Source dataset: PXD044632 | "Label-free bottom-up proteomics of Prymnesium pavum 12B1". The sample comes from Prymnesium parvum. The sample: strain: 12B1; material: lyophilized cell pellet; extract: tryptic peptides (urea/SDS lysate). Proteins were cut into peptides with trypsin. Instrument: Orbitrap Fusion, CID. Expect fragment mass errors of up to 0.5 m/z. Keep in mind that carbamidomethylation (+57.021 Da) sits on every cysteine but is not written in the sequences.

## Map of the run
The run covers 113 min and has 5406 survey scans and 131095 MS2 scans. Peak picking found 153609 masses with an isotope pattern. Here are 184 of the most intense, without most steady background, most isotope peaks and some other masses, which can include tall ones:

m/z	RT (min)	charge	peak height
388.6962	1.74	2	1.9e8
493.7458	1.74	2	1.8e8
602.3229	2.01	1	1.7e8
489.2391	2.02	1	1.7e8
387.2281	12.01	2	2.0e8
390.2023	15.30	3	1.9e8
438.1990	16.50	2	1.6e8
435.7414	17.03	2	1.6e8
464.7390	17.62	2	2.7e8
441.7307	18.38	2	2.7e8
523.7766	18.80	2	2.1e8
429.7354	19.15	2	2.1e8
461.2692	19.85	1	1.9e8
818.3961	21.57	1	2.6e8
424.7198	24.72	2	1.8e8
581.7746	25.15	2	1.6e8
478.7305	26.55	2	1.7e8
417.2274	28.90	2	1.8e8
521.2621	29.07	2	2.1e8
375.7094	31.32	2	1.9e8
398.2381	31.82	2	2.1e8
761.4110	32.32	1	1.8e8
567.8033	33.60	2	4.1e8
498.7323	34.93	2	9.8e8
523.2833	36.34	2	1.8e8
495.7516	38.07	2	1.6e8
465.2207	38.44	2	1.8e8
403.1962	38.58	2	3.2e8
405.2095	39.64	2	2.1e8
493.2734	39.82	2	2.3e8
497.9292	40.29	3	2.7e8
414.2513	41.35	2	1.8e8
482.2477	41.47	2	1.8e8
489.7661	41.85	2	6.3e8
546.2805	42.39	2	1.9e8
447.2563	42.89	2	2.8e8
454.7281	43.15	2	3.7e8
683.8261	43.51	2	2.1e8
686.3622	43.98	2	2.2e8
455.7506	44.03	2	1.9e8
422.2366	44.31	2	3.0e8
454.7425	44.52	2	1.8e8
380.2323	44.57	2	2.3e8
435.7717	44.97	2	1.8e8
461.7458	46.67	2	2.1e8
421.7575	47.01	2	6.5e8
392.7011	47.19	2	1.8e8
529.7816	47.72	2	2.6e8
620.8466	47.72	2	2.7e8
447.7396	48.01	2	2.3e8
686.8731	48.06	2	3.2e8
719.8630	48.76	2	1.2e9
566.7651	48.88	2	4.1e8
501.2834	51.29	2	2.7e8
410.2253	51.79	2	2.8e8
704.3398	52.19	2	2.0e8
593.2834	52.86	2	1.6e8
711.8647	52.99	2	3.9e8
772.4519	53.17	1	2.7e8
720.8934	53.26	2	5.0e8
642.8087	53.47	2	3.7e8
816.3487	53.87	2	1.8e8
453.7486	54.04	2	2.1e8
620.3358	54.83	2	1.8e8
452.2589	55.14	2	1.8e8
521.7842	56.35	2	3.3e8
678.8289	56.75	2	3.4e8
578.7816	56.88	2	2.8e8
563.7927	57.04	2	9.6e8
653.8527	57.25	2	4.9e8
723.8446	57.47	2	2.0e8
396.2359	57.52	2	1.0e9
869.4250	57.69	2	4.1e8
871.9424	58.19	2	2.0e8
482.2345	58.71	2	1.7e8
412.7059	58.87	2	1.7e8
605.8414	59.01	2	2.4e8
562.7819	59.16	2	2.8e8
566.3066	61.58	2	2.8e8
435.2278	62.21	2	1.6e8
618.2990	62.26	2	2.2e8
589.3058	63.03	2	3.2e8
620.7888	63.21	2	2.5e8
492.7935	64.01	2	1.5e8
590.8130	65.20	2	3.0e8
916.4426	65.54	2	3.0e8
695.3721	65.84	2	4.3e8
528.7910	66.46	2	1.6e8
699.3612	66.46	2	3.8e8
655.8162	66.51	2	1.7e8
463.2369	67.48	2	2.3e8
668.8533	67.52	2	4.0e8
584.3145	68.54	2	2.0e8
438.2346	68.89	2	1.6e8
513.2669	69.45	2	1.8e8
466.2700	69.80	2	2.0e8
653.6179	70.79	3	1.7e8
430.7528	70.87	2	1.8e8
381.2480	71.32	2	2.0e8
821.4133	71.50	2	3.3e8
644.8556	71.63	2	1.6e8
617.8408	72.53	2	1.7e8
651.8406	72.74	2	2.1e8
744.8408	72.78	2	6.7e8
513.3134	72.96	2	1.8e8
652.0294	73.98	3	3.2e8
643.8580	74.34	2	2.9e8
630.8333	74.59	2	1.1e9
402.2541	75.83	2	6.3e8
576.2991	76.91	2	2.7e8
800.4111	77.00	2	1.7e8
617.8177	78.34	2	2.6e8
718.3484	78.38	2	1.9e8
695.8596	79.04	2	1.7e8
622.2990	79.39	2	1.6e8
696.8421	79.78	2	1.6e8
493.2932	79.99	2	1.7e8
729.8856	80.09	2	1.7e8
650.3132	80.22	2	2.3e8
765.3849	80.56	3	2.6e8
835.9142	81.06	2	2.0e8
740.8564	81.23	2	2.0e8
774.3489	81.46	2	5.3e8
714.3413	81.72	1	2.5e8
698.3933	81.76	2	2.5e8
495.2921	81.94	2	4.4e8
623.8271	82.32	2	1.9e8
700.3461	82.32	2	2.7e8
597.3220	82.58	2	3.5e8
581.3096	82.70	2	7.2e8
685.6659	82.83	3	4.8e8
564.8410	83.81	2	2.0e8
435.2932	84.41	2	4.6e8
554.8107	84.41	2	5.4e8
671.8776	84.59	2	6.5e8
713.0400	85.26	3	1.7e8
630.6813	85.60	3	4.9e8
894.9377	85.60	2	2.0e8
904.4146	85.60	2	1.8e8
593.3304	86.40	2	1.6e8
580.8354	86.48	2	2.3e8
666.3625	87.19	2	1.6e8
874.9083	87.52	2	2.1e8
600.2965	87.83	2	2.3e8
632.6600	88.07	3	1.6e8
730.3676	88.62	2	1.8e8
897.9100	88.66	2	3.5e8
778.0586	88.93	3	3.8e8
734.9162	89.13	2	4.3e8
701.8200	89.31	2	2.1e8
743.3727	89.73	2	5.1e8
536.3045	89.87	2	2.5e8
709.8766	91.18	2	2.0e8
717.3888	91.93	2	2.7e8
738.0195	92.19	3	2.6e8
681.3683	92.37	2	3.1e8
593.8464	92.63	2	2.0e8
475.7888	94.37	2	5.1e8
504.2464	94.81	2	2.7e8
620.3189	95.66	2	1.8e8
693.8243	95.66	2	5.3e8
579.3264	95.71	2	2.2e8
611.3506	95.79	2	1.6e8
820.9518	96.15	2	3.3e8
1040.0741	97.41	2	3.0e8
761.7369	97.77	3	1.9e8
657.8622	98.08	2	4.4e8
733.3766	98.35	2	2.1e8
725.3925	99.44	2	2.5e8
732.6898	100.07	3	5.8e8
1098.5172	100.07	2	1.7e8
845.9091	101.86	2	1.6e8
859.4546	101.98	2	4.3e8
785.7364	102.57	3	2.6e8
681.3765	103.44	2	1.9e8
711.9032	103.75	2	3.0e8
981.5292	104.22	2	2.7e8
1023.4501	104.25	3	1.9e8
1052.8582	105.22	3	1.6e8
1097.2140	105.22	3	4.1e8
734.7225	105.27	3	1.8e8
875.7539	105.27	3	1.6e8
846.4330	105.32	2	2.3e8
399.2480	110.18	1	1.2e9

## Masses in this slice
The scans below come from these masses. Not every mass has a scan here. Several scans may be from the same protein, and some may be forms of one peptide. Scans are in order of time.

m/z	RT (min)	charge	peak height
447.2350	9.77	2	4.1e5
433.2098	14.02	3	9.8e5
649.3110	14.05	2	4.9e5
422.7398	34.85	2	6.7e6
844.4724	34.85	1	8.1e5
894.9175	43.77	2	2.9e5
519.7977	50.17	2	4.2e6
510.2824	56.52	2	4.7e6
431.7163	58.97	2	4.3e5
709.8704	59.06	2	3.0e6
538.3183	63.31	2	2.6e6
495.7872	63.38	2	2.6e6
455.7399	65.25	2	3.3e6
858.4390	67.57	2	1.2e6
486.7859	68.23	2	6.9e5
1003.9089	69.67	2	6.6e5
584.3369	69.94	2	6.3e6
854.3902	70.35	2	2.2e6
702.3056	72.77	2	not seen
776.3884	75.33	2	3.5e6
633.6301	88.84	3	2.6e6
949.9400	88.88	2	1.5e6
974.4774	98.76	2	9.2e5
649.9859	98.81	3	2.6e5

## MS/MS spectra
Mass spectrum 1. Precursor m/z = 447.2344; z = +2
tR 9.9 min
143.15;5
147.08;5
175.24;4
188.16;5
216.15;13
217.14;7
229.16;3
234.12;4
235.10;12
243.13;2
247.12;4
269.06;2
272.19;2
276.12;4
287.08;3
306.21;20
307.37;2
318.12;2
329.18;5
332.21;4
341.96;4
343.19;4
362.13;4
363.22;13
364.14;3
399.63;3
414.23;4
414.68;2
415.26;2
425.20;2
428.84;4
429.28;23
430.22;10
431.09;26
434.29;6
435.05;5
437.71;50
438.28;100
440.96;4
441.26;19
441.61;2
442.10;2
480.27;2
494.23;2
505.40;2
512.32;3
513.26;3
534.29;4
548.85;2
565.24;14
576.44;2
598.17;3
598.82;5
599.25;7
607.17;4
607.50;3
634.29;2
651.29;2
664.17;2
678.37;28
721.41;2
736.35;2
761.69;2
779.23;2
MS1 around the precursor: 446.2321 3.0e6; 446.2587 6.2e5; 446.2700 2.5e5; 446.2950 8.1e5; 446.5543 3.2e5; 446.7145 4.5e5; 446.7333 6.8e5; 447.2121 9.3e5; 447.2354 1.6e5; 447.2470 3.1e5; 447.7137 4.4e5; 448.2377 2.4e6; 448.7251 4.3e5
What each peak is: no assignments
Peptide: unknown

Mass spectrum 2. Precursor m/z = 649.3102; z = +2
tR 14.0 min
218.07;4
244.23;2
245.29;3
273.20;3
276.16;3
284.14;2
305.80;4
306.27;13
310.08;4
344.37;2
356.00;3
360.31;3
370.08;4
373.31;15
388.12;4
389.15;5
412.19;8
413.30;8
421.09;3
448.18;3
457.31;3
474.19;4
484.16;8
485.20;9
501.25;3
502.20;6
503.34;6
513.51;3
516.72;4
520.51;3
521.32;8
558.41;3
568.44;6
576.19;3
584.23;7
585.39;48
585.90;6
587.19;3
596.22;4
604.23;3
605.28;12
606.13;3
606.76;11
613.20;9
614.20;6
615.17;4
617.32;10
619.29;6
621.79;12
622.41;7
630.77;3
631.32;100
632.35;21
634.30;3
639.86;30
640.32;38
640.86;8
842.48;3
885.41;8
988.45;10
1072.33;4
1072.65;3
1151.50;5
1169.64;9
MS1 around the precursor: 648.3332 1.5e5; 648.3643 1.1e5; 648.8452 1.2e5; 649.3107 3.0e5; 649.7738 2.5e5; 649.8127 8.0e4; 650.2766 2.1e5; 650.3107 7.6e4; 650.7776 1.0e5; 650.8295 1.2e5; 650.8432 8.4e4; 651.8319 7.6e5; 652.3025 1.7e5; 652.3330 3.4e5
What each peak is:
* 585.39 = y(5)
* 1072.65 = y(12)
* 1169.64 = y(13) +P
* 457.31 = b(5)
* 988.45 = b(12)
* 640.32 = prec-H2O++
Peptide: KPGSSGGAAGSMYK, near certain, 98%

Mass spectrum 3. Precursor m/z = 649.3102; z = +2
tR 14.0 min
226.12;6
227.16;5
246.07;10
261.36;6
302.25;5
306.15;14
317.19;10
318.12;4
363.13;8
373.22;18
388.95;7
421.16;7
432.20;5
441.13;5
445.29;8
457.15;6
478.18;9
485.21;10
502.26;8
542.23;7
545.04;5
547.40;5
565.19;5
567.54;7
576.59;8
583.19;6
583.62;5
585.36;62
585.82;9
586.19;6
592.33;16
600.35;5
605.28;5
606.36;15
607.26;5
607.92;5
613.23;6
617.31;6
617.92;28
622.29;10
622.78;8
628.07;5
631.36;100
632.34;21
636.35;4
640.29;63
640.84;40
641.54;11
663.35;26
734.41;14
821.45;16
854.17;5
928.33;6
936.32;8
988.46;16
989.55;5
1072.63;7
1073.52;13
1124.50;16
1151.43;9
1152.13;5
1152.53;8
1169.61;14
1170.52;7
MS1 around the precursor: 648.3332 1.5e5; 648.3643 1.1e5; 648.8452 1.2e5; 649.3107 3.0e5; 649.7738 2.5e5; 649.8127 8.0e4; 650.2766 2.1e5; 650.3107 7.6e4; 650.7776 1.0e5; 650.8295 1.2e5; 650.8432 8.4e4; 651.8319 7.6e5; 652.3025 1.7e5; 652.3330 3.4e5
Same precursor as scan 2 and at about the same time. The peaks in common include that scan's b(5), b(12), y(5), y(12) and y(13).
What each peak is:
* 441.13 = y(3) +MYK
* 585.36 = y(5) +GS
* 928.33 = y(10)
* 1072.63 = y(12) +GS
* 1169.61 = y(13) +P
* 226.12 = b(2) +KP
* 457.15 = b(5) +GSS
* 988.46 = b(12)
* 1151.43 = b(13) +Y
* 576.59 = b(13)++ or y(13)-H2O++
* 640.29 = prec-H2O++
* 989.55 = b(12) isotope
* 1170.52 = y(13) isotope
Peptide: KPGSSGGAAGSMYK, near certain, 99%

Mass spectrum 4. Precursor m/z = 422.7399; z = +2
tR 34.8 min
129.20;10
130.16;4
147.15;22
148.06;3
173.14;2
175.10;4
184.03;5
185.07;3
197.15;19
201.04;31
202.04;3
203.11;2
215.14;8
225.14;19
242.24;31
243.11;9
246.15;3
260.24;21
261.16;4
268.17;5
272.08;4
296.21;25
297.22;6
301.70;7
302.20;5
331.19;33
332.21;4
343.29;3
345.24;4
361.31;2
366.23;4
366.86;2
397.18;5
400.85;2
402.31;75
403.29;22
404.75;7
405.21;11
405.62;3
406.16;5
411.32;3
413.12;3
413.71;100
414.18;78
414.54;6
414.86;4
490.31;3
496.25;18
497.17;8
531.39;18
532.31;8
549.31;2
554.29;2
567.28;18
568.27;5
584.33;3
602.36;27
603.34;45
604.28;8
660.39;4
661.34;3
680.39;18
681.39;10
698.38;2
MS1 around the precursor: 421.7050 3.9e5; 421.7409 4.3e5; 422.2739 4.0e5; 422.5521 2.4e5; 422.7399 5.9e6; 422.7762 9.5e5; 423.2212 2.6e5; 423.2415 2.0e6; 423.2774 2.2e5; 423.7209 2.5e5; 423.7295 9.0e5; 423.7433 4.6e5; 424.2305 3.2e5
What each peak is:
* 147.15 = y(1) +K
* 260.24 = y(2) +L
* 331.19 = y(3) +A
* 402.31 = y(4) +A
* 531.39 = y(5) +E
* 602.36 = y(6) +A
* 698.38 = b(7)
* 129.20 = y(1)-H2O
* 242.24 = y(2)-H2O
* 584.33 = y(6)-H2O
* 225.14 = b(2)-H2O
* 296.21 = b(3)-H2O
* 496.25 = b(5)-H2O
* 567.28 = b(6)-H2O
* 680.39 = b(7)-H2O
* 215.14 = a(2)
* 413.71 = prec-H2O++
* 403.29 = y(4) isotope
* 497.17 = b(5)-H2O isotope
* 532.31 = y(5) isotope
* 568.27 = b(6)-H2O isotope
* 681.39 = b(7)-H2O isotope
Peptide: EIAEAALK, near certain, 99%

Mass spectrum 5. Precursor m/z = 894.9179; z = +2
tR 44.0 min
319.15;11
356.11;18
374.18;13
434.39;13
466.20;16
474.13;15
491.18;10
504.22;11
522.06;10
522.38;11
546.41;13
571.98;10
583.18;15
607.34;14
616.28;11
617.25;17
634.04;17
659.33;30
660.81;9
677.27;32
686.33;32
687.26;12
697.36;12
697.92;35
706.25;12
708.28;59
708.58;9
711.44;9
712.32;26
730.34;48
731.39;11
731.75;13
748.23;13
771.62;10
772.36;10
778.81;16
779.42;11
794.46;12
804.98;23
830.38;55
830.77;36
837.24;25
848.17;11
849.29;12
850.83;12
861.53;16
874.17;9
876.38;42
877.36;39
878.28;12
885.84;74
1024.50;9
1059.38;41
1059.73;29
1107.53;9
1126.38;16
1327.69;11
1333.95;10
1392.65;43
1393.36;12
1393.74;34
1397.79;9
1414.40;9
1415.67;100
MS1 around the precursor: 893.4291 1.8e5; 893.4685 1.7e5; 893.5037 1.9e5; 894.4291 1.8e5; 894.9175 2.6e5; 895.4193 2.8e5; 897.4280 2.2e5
What each peak is:
* 677.27 = y(6)
* 861.53 = y(8) +AL
* 1059.38 = y(10) +PT
* 1415.67 = y(14)
* 708.28 = y(14)++
* 794.46 = y(16)++ +AT
* 374.18 = b(4)
* 730.34 = b(8)
* 1327.69 = b(14)
* 659.33 = y(6)-H2O
* 772.36 = y(7)-H2O
* 356.11 = b(4)-H2O
* 712.32 = b(8)-H2O
* 885.84 = prec-H2O++
* 731.39 = b(8) isotope
Peptide: NSATPDGSPTALQSSAER, very likely, 85%

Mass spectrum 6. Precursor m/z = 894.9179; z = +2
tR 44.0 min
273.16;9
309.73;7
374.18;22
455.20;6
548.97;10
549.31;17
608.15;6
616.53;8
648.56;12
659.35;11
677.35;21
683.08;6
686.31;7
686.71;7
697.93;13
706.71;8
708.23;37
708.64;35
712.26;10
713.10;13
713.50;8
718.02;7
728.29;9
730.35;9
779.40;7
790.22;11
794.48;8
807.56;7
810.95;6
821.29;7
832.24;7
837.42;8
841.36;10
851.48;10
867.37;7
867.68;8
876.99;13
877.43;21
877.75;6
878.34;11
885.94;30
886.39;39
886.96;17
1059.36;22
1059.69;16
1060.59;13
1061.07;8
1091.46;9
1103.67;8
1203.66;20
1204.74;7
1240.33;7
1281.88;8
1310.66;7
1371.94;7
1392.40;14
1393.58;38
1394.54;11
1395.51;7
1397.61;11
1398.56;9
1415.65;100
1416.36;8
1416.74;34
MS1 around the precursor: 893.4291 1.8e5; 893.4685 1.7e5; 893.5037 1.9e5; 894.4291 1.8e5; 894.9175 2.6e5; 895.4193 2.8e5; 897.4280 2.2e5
The same precursor as scan 5 and at about the same time. The peaks in common include that scan's b(4), b(8), y(6), y(10), y(14), y(14)++ and y(16)++.
What each peak is:
* 549.31 = y(5)
* 677.35 = y(6) +Q
* 1059.69 = y(10)
* 1203.66 = y(12) +GS
* 1415.65 = y(14) +PD
* 708.23 = y(14)++
* 794.48 = y(16)++ +AT
* 273.16 = b(3) +NSA
* 374.18 = b(4) +T
* 730.35 = b(8)
* 659.35 = y(6)-H2O
* 712.26 = b(8)-H2O
* 1310.66 = b(14)-NH3
* 1397.61 = b(15)-NH3
* 886.39 = prec-H2O++
* 1060.59 = y(10) isotope
* 1204.74 = y(12) isotope
* 1398.56 = b(15)-NH3 isotope
Peptide: NSATPDGSPTALQSSAER, near certain, 99%

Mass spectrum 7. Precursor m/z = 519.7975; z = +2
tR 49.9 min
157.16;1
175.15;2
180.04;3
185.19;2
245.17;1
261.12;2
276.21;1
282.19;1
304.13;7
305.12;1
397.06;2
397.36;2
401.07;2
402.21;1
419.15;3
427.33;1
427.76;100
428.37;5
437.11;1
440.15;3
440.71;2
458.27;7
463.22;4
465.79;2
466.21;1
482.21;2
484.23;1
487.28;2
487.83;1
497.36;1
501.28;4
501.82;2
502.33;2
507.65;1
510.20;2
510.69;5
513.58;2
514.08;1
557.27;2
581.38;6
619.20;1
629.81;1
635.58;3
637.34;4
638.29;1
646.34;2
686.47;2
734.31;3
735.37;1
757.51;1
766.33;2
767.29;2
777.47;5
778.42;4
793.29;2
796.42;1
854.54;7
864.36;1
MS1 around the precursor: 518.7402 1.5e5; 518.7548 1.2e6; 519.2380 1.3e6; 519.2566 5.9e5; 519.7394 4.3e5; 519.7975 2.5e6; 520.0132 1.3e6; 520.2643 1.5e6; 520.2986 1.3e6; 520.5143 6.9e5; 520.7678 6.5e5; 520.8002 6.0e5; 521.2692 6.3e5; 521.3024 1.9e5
What each peak is:
* 175.15 = y(1) +R
* 458.27 = y(4) +PSV
* 557.27 = y(5) +V
* 854.54 = y(8) +PAE
* 427.76 = y(8)++
* 482.21 = b(5)
* 581.38 = b(6) +V
Peptide: IAPAEVPSVR, near certain, 99%

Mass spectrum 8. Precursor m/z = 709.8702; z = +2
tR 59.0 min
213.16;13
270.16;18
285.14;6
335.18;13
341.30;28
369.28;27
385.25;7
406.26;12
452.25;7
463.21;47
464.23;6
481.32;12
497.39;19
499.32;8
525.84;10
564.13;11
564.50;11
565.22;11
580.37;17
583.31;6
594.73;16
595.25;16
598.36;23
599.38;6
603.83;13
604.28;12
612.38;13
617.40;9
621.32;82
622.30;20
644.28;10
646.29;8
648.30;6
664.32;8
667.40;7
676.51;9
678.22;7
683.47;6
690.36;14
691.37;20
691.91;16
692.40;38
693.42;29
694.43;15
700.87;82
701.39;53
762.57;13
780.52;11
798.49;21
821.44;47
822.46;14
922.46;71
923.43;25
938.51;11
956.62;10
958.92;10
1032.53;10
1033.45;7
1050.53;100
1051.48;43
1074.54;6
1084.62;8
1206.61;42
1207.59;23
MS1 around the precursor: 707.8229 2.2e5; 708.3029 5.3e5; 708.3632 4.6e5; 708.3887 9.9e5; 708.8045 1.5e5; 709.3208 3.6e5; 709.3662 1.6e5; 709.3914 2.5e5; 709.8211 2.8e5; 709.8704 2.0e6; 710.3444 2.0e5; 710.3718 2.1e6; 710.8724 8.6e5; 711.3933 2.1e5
What each peak is:
* 335.18 = y(2) +CR
* 406.26 = y(3) +A
* 463.21 = y(4) +G
* 621.32 = y(6) +GT
* 821.44 = y(8) +LS
* 922.46 = y(9) +T
* 1050.53 = y(10) +Q
* 525.84 = y(10)++
* 1206.61 = y(12) +GV
* 603.83 = y(12)++
* 213.16 = b(2) +IV
* 270.16 = b(3) +G
* 369.28 = b(4) +V
* 497.39 = b(5) +Q
* 598.36 = b(6) +T
* 798.49 = b(8) +LS
* 956.62 = b(10) +GT
* 1084.62 = b(12) +GA
* 690.36 = y(7)-H2O
* 1032.53 = y(10)-H2O
* 580.37 = b(6)-H2O
* 780.52 = b(8)-H2O
* 938.51 = b(10)-H2O
* 341.30 = a(4)
* 683.47 = a(7)
* 700.87 = prec-H2O++
* 464.23 = y(4) isotope
* 599.38 = b(6) isotope
* 622.30 = y(6) isotope
* 822.46 = y(8) isotope
* 923.43 = y(9) isotope
* 1051.48 = y(10) isotope
* 1207.59 = y(12) isotope
Peptide: IVGVQTLSGTGACR, near certain, 99%

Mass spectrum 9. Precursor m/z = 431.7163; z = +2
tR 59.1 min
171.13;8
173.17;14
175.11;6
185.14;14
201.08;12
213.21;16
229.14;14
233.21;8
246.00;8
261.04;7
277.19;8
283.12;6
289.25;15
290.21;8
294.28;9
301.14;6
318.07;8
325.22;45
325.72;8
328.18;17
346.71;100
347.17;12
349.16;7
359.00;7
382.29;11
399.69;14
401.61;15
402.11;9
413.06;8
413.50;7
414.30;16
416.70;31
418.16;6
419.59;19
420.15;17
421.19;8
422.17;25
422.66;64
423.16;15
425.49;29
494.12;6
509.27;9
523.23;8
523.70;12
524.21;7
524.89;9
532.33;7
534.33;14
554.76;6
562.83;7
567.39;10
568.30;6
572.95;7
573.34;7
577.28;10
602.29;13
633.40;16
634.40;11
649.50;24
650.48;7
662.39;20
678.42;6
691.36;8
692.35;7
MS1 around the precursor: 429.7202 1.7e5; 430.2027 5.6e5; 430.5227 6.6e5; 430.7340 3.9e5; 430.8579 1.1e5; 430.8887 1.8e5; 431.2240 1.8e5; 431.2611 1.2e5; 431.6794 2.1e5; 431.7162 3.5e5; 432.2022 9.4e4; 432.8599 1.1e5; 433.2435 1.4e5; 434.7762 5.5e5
What each peak is:
* 261.04 = y(2) +NK
* 577.28 = y(5) +KMG
* 289.25 = y(5)++
* 229.14 = b(2) +MP
* 414.30 = b(4) +GK
* 602.29 = b(6) +MG
* 301.14 = y(3)-NH3
* 201.08 = a(2)
* 422.66 = prec-H2O++
Peptide: MPGKMGNK, toss-up, 50%

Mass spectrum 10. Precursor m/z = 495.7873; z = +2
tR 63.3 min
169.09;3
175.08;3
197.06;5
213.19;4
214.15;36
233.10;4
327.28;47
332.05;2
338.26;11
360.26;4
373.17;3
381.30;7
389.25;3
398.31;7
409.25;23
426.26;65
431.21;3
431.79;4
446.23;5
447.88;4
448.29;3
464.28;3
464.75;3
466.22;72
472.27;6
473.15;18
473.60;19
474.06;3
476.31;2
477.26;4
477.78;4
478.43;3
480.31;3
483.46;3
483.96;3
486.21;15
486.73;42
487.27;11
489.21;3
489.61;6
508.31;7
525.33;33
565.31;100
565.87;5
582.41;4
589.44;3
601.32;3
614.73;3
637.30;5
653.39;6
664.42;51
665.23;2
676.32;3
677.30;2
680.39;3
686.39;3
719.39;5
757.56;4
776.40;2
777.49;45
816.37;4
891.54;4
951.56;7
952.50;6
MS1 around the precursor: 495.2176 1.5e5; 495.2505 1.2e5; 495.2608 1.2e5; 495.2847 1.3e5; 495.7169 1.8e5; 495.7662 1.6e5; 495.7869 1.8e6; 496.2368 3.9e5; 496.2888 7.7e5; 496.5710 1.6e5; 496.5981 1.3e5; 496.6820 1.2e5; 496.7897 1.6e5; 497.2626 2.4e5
What each peak is:
* 175.08 = y(1) +R
* 338.26 = y(2) +Y
* 409.25 = y(3) +A
* 466.22 = y(4) +G
* 565.31 = y(5) +V
* 664.42 = y(6) +V
* 777.49 = y(7) +L
* 891.54 = y(8) +N
* 214.15 = b(2) +VN
* 327.28 = b(3) +L
* 426.26 = b(4) +V
* 525.33 = b(5) +V
* 582.41 = b(6) +G
* 653.39 = b(7) +A
* 448.29 = y(4)-H2O
* 197.06 = b(2)-NH3
* 508.31 = b(5)-NH3
* 398.31 = a(4)
* 486.73 = prec-H2O++
* 665.23 = y(6) isotope
Peptide: VNLVVGAYR, near certain, 99%

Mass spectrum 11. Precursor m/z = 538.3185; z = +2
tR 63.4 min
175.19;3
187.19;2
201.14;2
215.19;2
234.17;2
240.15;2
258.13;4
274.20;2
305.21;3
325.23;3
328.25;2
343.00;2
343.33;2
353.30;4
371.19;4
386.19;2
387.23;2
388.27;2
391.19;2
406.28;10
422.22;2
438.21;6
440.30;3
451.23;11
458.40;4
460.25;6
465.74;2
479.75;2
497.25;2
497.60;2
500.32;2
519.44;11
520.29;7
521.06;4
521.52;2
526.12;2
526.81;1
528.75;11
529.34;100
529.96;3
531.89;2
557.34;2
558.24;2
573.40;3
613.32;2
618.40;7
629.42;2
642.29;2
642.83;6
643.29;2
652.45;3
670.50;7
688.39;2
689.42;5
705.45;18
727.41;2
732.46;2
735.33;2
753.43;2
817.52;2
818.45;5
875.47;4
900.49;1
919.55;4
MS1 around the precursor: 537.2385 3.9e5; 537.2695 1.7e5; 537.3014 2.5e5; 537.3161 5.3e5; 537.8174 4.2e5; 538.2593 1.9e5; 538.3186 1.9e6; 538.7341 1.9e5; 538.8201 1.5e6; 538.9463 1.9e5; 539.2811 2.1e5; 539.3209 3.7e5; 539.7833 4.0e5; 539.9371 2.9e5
What each peak is:
* 234.17 = y(2) +SK
* 305.21 = y(3) +A
* 406.28 = y(4) +T
* 519.44 = y(5) +L
* 618.40 = y(6) +V
* 705.45 = y(7) +S
* 818.45 = y(8) +L
* 919.55 = y(9) +T
* 460.25 = y(9)++
* 258.13 = b(3) +VGT
* 371.19 = b(4) +L
* 458.40 = b(5) +S
* 557.34 = b(6) +V
* 670.50 = b(7) +L
* 451.23 = y(9)-H2O++
* 440.30 = b(5)-H2O
* 652.45 = b(7)-H2O
* 529.34 = prec-H2O++
Peptide: VGTLSVLTASK, near certain, 99%

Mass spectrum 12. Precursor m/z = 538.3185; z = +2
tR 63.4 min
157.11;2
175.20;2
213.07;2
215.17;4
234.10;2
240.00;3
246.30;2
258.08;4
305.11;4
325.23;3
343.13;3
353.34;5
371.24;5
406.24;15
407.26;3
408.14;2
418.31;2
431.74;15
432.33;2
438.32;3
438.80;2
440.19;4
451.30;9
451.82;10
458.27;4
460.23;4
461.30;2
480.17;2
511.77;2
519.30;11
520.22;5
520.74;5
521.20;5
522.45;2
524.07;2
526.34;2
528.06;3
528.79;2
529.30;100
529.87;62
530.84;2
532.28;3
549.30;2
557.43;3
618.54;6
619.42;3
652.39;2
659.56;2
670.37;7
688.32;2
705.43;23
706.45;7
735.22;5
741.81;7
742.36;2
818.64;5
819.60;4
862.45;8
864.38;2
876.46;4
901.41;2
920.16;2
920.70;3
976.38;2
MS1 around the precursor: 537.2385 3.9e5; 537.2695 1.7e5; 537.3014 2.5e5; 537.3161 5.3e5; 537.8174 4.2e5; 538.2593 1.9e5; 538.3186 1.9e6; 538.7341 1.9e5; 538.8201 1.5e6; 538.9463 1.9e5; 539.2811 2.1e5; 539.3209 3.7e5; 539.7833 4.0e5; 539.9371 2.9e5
The same precursor as scan 11 and at about the same time. Recurring here: that scan's b(7), y(2), y(3), y(4), y(5), y(6), y(7) and y(8).
What each peak is:
* 234.10 = y(2) +SK
* 305.11 = y(3) +A
* 406.24 = y(4) +T
* 519.30 = y(5) +L
* 618.54 = y(6) +V
* 705.43 = y(7) +S
* 818.64 = y(8) +L
* 157.11 = b(2) +VG
* 258.08 = b(3) +T
* 371.24 = b(4) +L
* 458.27 = b(5) +S
* 557.43 = b(6) +V
* 670.37 = b(7) +L
* 451.30 = y(9)-H2O++
* 440.19 = b(5)-H2O
* 652.39 = b(7)-H2O
* 529.30 = prec-H2O++
* 407.26 = y(4) isotope
* 520.22 = y(5) isotope
* 619.42 = y(6) isotope
* 706.45 = y(7) isotope
Peptide: VGTLSVLTASK, near certain, 99%

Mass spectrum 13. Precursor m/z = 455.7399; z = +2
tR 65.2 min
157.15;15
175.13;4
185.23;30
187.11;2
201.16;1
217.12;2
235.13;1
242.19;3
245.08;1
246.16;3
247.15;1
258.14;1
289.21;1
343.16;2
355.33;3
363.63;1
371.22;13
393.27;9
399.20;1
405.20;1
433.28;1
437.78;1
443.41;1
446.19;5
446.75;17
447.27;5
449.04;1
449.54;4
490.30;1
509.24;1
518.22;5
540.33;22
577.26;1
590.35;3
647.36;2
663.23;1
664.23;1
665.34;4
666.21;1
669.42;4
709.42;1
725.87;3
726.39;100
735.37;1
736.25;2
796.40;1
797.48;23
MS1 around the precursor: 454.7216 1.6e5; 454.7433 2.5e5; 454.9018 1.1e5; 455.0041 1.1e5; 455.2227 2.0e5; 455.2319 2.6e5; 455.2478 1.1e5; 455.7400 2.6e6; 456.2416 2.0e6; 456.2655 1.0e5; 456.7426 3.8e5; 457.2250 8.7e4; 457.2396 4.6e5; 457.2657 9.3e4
What each peak is:
* 175.13 = y(1) +R
* 246.16 = y(2) +A
* 393.27 = y(3) +F
* 540.33 = y(4) +F
* 669.42 = y(5) +E
* 726.39 = y(6) +G
* 797.48 = y(7) +A
* 185.23 = b(2) +IA
* 242.19 = b(3) +G
* 371.22 = b(4) +E
* 518.22 = b(5) +F
* 665.34 = b(6) +F
* 647.36 = b(6)-H2O
* 343.16 = a(4)
* 157.15 = a(2) or y(1)-H2O
* 446.75 = prec-H2O++
* 666.21 = b(6) isotope
Peptide: IAGEFFAR, near certain, 99%

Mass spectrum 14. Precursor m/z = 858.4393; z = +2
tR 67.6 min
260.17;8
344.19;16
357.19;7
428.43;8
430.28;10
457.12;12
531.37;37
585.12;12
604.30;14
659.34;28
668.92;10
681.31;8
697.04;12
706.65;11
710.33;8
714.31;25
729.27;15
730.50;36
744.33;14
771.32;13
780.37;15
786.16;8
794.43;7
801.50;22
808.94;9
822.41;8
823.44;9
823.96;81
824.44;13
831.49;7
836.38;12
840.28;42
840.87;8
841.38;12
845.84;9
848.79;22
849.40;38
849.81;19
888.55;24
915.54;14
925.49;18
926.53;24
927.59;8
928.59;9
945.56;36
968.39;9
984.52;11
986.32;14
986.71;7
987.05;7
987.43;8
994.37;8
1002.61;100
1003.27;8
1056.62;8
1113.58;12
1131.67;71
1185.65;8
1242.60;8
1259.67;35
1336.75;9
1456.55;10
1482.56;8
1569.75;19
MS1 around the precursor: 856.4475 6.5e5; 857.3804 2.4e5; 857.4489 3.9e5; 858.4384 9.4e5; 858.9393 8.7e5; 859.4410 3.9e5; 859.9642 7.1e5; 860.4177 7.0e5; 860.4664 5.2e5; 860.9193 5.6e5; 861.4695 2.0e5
What each peak is:
* 260.17 = y(2) +LK
* 430.28 = y(4) +GL
* 531.37 = y(5) +T
* 659.34 = y(6) +Q
* 730.50 = y(7) +A
* 801.50 = y(8) +A
* 888.55 = y(9) +S
* 945.56 = y(10) +G
* 1002.61 = y(11) +G
* 1131.67 = y(12) +E
* 1259.67 = y(13) +Q
* 744.33 = y(15)++ +DL
* 808.94 = y(16)++ +E
* 344.19 = b(3) +VED
* 457.12 = b(4) +L
* 714.31 = b(6) +QE
* 771.32 = b(7) +G
* 915.54 = b(9) +GS
* 986.32 = b(10) +A
* 1185.65 = b(12) +AQ
* 1569.75 = b(16)
* 928.59 = y(10)-NH3
* 984.52 = y(11)-H2O
* 1113.58 = y(12)-H2O
* 1242.60 = y(13)-NH3
* 968.39 = b(10)-H2O
* 849.40 = prec-H2O++
Peptide: VEDLQEGGSAAQTGLLK, near certain, 99%

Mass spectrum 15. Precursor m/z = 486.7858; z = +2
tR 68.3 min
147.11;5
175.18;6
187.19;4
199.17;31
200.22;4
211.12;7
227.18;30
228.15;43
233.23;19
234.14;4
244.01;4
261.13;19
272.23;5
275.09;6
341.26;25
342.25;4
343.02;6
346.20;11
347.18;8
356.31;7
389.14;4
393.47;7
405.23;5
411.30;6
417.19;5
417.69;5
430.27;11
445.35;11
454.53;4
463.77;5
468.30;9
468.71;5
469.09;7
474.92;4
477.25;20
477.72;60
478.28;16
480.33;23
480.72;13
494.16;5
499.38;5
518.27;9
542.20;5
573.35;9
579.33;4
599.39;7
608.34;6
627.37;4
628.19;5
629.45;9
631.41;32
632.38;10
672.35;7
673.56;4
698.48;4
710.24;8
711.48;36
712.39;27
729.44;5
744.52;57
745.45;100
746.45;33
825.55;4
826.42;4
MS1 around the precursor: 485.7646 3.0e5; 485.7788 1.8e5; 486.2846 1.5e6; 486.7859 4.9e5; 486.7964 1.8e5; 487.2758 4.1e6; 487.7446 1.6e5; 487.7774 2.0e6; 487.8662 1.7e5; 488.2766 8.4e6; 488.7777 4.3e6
What each peak is: no assignments
Peptide: unassigned

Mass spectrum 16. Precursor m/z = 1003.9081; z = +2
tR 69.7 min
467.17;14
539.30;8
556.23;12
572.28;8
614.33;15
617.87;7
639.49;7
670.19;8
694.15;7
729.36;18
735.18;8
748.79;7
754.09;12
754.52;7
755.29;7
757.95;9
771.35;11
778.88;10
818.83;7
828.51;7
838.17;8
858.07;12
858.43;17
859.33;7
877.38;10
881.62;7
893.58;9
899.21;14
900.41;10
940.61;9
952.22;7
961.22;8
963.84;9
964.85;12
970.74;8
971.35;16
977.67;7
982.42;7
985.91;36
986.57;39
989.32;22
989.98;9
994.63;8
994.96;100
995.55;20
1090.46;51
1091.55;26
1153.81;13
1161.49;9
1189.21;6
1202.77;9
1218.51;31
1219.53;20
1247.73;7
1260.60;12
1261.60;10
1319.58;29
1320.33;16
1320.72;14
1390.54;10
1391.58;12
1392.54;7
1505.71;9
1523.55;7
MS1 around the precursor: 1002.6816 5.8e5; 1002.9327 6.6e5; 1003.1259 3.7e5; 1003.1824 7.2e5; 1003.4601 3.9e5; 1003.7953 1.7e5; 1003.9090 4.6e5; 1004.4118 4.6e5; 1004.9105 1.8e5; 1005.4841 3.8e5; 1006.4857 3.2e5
What each peak is: no assignments
Peptide: no peptide assigned

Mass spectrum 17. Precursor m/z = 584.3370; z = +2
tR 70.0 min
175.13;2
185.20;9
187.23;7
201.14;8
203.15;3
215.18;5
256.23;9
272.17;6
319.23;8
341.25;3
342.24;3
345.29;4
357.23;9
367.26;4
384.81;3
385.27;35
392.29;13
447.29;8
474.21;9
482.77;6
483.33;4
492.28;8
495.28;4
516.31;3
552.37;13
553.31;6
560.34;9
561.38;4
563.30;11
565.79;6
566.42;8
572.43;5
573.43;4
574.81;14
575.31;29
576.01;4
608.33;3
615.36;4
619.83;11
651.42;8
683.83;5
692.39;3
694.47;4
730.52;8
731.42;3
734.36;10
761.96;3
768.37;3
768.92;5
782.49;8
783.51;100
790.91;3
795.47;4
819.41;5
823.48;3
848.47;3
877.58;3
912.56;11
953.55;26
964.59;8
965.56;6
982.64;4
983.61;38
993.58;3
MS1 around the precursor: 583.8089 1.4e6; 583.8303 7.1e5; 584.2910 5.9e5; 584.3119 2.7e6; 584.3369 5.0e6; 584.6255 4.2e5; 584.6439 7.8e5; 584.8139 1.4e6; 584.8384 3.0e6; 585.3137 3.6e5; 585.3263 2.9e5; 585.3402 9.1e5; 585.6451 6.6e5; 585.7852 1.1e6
What each peak is:
* 175.13 = y(1) +R
* 345.29 = y(3) +AV
* 474.21 = y(4) +E
* 783.51 = y(7) +PIV
* 392.29 = y(7)++
* 912.56 = y(8) +E
* 983.61 = y(9) +A
* 492.28 = y(9)++
* 185.20 = b(2) +AI
* 256.23 = b(3) +A
* 385.27 = b(4) +E
* 694.47 = b(7) +PIV
* 823.48 = b(8) +E
* 993.58 = b(10) +AV
* 367.26 = b(4)-H2O
* 357.23 = a(4)
* 795.47 = a(8)
* 575.31 = prec-H2O++
Peptide: AIAEPIVEAVR, near certain, 99%

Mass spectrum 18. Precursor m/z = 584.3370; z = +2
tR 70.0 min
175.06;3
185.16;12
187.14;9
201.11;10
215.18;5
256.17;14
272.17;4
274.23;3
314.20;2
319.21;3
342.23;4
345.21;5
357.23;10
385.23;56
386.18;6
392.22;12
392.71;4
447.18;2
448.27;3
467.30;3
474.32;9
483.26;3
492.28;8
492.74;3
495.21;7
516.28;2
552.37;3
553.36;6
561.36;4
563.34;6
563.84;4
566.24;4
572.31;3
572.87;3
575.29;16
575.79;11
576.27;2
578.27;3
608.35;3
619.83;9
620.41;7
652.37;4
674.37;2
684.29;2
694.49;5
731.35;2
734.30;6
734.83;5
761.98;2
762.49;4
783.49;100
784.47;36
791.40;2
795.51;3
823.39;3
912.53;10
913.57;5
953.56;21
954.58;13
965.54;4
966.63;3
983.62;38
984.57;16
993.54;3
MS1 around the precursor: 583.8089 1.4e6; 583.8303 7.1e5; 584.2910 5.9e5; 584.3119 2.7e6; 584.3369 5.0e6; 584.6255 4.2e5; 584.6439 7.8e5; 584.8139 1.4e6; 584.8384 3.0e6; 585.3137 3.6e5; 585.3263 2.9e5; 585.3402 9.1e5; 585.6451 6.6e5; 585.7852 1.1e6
Same precursor as scan 17 and at about the same time. The peaks in common include scan 17's y(1), y(3), y(4), y(7), y(7)++, y(8), y(9) and y(9)++.
What each peak is:
* 175.06 = y(1) +R
* 274.23 = y(2) +V
* 345.21 = y(3) +A
* 474.32 = y(4) +E
* 783.49 = y(7) +PIV
* 392.22 = y(7)++
* 912.53 = y(8) +E
* 983.62 = y(9) +A
* 492.28 = y(9)++
* 185.16 = b(2) +AI
* 256.17 = b(3) +A
* 385.23 = b(4) +E
* 694.49 = b(7) +PIV
* 823.39 = b(8) +E
* 993.54 = b(10) +AV
* 357.23 = a(4)
* 795.51 = a(8)
* 575.29 = prec-H2O++
* 386.18 = b(4) isotope
* 784.47 = y(7) isotope
* 913.57 = y(8) isotope
* 984.57 = y(9) isotope
Peptide: AIAEPIVEAVR, near certain, 99%

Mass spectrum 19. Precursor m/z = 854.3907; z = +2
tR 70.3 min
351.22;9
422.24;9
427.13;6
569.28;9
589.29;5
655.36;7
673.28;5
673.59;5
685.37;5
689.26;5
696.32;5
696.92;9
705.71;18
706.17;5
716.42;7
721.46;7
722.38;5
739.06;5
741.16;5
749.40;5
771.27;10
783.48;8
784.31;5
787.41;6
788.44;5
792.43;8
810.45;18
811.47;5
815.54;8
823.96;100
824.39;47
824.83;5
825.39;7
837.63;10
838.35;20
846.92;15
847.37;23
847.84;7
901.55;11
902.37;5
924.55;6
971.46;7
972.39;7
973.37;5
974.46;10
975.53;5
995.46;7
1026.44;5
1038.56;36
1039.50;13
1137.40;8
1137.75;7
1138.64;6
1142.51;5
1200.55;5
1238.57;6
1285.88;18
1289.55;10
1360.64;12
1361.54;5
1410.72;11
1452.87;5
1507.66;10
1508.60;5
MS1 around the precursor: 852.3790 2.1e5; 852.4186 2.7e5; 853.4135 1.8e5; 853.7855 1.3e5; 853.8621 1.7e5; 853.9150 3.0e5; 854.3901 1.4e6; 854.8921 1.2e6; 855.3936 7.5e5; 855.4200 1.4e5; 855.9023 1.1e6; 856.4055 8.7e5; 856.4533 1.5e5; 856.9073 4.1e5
What each peak is: no assignments
Peptide: unidentified

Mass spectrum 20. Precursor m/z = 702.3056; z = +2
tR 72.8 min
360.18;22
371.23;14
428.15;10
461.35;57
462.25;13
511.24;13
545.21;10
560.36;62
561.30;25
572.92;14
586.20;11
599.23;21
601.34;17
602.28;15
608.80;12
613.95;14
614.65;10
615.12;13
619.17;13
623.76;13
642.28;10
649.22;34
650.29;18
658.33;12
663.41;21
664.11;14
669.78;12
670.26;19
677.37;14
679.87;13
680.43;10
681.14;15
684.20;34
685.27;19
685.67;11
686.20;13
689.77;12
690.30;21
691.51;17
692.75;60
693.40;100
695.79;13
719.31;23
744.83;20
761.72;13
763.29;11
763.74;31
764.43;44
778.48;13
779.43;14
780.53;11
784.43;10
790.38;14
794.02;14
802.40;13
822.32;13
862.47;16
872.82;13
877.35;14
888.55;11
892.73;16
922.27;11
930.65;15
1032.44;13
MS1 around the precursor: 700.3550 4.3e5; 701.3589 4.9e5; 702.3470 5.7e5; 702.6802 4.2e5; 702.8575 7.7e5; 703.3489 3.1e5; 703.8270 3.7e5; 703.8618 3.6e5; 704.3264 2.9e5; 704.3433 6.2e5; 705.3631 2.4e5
What each peak is: no assignments
Peptide: no peptide assigned

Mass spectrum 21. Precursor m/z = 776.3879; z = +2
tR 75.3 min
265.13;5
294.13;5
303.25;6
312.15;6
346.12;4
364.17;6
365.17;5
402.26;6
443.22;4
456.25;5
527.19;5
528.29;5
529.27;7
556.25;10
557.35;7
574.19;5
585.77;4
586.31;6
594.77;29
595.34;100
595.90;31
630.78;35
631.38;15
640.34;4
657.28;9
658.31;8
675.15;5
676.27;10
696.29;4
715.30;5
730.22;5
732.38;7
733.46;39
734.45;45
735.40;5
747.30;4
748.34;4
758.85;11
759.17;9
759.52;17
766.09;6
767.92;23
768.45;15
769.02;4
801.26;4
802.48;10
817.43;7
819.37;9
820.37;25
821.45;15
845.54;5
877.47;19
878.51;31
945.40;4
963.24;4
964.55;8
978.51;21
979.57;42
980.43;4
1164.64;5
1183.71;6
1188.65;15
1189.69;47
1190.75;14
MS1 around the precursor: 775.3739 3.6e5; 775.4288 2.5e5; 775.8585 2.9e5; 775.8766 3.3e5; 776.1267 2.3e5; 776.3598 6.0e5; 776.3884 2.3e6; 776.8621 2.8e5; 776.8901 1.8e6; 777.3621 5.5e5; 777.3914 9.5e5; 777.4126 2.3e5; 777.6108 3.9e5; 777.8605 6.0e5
What each peak is:
* 303.25 = y(2) +QR
* 402.26 = y(3) +V
* 733.46 = y(6) +PSF
* 820.37 = y(7) +S
* 877.47 = y(8) +G
* 978.51 = y(9) +T
* 1188.65 = y(11) +PI
* 594.77 = y(11)++
* 630.78 = y(12)++ +A
* 364.17 = b(3) +EYA
* 574.19 = b(5) +PI
* 732.38 = b(7) +TG
* 819.37 = b(8) +S
* 802.48 = y(7)-H2O
* 346.12 = b(3)-H2O
* 443.22 = b(4)-H2O
* 556.25 = b(5)-H2O
* 657.28 = b(6)-H2O
* 265.13 = a(2)
* 821.45 = y(7) isotope
Peptide: EYAPITGSPSFVQR, near certain, 99%

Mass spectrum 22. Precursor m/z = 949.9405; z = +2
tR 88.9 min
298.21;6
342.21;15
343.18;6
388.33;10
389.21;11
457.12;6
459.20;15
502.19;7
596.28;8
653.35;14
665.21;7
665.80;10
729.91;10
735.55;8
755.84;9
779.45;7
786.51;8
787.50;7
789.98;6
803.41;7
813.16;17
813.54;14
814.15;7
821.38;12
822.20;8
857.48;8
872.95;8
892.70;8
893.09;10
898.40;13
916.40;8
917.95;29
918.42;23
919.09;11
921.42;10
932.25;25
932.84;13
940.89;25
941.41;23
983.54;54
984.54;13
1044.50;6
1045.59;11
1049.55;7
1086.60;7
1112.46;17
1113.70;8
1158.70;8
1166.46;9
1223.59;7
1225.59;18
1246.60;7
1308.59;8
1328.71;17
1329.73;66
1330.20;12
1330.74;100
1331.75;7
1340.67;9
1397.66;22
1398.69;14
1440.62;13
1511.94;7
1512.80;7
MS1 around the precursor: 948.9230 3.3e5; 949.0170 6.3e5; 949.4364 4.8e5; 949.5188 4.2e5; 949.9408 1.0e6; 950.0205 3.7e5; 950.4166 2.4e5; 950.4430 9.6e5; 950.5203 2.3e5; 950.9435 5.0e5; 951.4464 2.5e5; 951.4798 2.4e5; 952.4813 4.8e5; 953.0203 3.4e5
What each peak is:
* 388.33 = y(4)
* 459.20 = y(5) +A
* 596.28 = y(6) +H
* 653.35 = y(7) +G
* 813.54 = y(8) +C
* 983.54 = y(10) +GL
* 1112.46 = y(11) +E
* 1225.59 = y(12) +L
* 1340.67 = y(13) +D
* 1397.66 = y(14) +G
* 755.84 = y(15)++ +L
* 821.38 = y(16)++ +M
* 892.70 = y(18)++ +AA
* 389.21 = b(4)
* 502.19 = b(5) +L
* 916.40 = b(9)
* 1086.60 = b(11) +GL
* 1246.60 = b(12) +C
* 1440.62 = b(14) +GH
* 898.40 = b(9)-H2O
* 940.89 = prec-H2O++
* 984.54 = y(10) isotope
* 1398.69 = y(14) isotope
Peptide: DAAMLGDLEGLCGHAAAAR, near certain, 99%

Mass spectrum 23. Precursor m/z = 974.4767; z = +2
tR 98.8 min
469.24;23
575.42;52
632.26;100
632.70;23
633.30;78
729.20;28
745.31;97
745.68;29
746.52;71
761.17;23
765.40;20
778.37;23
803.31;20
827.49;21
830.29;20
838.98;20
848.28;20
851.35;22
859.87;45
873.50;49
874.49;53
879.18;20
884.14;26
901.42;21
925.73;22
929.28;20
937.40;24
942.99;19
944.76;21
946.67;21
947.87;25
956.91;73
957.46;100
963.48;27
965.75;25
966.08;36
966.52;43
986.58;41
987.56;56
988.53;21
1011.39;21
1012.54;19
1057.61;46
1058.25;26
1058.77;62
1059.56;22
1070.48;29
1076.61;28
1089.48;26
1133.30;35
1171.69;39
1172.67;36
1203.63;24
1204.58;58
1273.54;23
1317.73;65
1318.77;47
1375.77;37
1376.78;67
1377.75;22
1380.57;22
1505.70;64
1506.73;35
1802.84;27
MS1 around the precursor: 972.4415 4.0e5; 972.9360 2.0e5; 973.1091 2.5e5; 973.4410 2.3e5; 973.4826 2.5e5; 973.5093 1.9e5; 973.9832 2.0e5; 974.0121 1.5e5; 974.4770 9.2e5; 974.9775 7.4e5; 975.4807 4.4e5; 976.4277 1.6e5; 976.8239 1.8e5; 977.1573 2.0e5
What each peak is:
* 575.42 = y(5)
* 632.26 = y(6) +G
* 745.31 = y(7) +L
* 873.50 = y(8) +Q
* 986.58 = y(9) +L
* 1057.61 = y(10) +A
* 1171.69 = y(11) +N
* 1318.77 = y(12) +F
* 1375.77 = y(13) +G
* 859.87 = y(16)++ +NVE
* 1203.63 = b(11)
* 874.49 = b(8)-NH3
* 965.75 = prec-H2O++
* 1172.67 = y(11) isotope
Peptide: TENVEGFNALQLGGGWQK, near certain, 99%

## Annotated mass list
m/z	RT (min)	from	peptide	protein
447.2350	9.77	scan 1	unlabelled	-
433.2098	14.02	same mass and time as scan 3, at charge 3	KPGSSGGAAGSMYK	Large ribosomal subunit protein uL3m (A0AB34JAA3)
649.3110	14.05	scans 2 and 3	KPGSSGGAAGSMYK	Large ribosomal subunit protein uL3m (A0AB34JAA3)
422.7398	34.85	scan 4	EIAEAALK	Histidinol dehydrogenase (A0AB34JVT2)
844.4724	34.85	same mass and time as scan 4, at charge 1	EIAEAALK	Histidinol dehydrogenase (A0AB34JVT2)
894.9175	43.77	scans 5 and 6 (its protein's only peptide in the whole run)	NSATPDGSPTALQSSAER	Centrosomal protein of 162 kDa (A0AB34JH83) (rests on one peptide)
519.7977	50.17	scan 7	IAPAEVPSVR	Histidinol dehydrogenase (A0AB34JVT2)
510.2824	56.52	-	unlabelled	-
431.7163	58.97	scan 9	MPGKMGNK (uncertain)	Large ribosomal subunit protein uL3m (A0AB34JAA3), if the peptide is right
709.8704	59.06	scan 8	IVGVQTLSGTGACR	Aspartate aminotransferase (A0AB34K0Z0)
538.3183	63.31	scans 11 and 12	VGTLSVLTASK	Aspartate aminotransferase (A0AB34K0Z0)
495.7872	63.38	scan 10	VNLVVGAYR	Aspartate aminotransferase (A0AB34K0Z0)
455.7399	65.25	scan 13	IAGEFFAR	Aspartate aminotransferase (A0AB34K0Z0)
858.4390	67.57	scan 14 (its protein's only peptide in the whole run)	VEDLQEGGSAAQTGLLK	PDZ domain-containing protein (A0AB34IV88) (rests on one peptide)
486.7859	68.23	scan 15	unlabelled	-
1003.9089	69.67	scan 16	unlabelled	-
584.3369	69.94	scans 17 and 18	AIAEPIVEAVR	Histidinol dehydrogenase (A0AB34JVT2)
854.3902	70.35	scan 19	unlabelled	-
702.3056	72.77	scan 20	unlabelled	-
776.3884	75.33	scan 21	EYAPITGSPSFVQR	Aspartate aminotransferase (A0AB34K0Z0)
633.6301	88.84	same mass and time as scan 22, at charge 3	DAAMLGDLEGLCGHAAAAR	Histidinol dehydrogenase (A0AB34JVT2)
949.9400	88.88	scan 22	DAAMLGDLEGLCGHAAAAR	Histidinol dehydrogenase (A0AB34JVT2)
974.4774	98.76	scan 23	TENVEGFNALQLGGGWQK	Large ribosomal subunit protein uL3m (A0AB34JAA3)
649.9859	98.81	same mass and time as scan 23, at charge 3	TENVEGFNALQLGGGWQK	Large ribosomal subunit protein uL3m (A0AB34JAA3)

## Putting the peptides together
- Scans 2, 3 and 23: 2 peptides of Large ribosomal subunit protein uL3m (AB1Y20_002191, A0AB34JAA3). These scans cover residues 33-50 and 136-149 of its 249 residues. Scan 9 may belong here too.
- Scans 4, 7, 17, 18 and 22: 4 peptides of Histidinol dehydrogenase (AB1Y20_020653, A0AB34JVT2). These scans cover residues 5-14, 24-34, 284-291 and 395-413 of its 428 residues.
- Scans 8, 10, 11, 12, 13 and 21: 5 peptides of Aspartate aminotransferase (AB1Y20_009529, A0AB34K0Z0). These scans cover residues 68-76, 103-116, 134-155 and 296-306 of its 444 residues.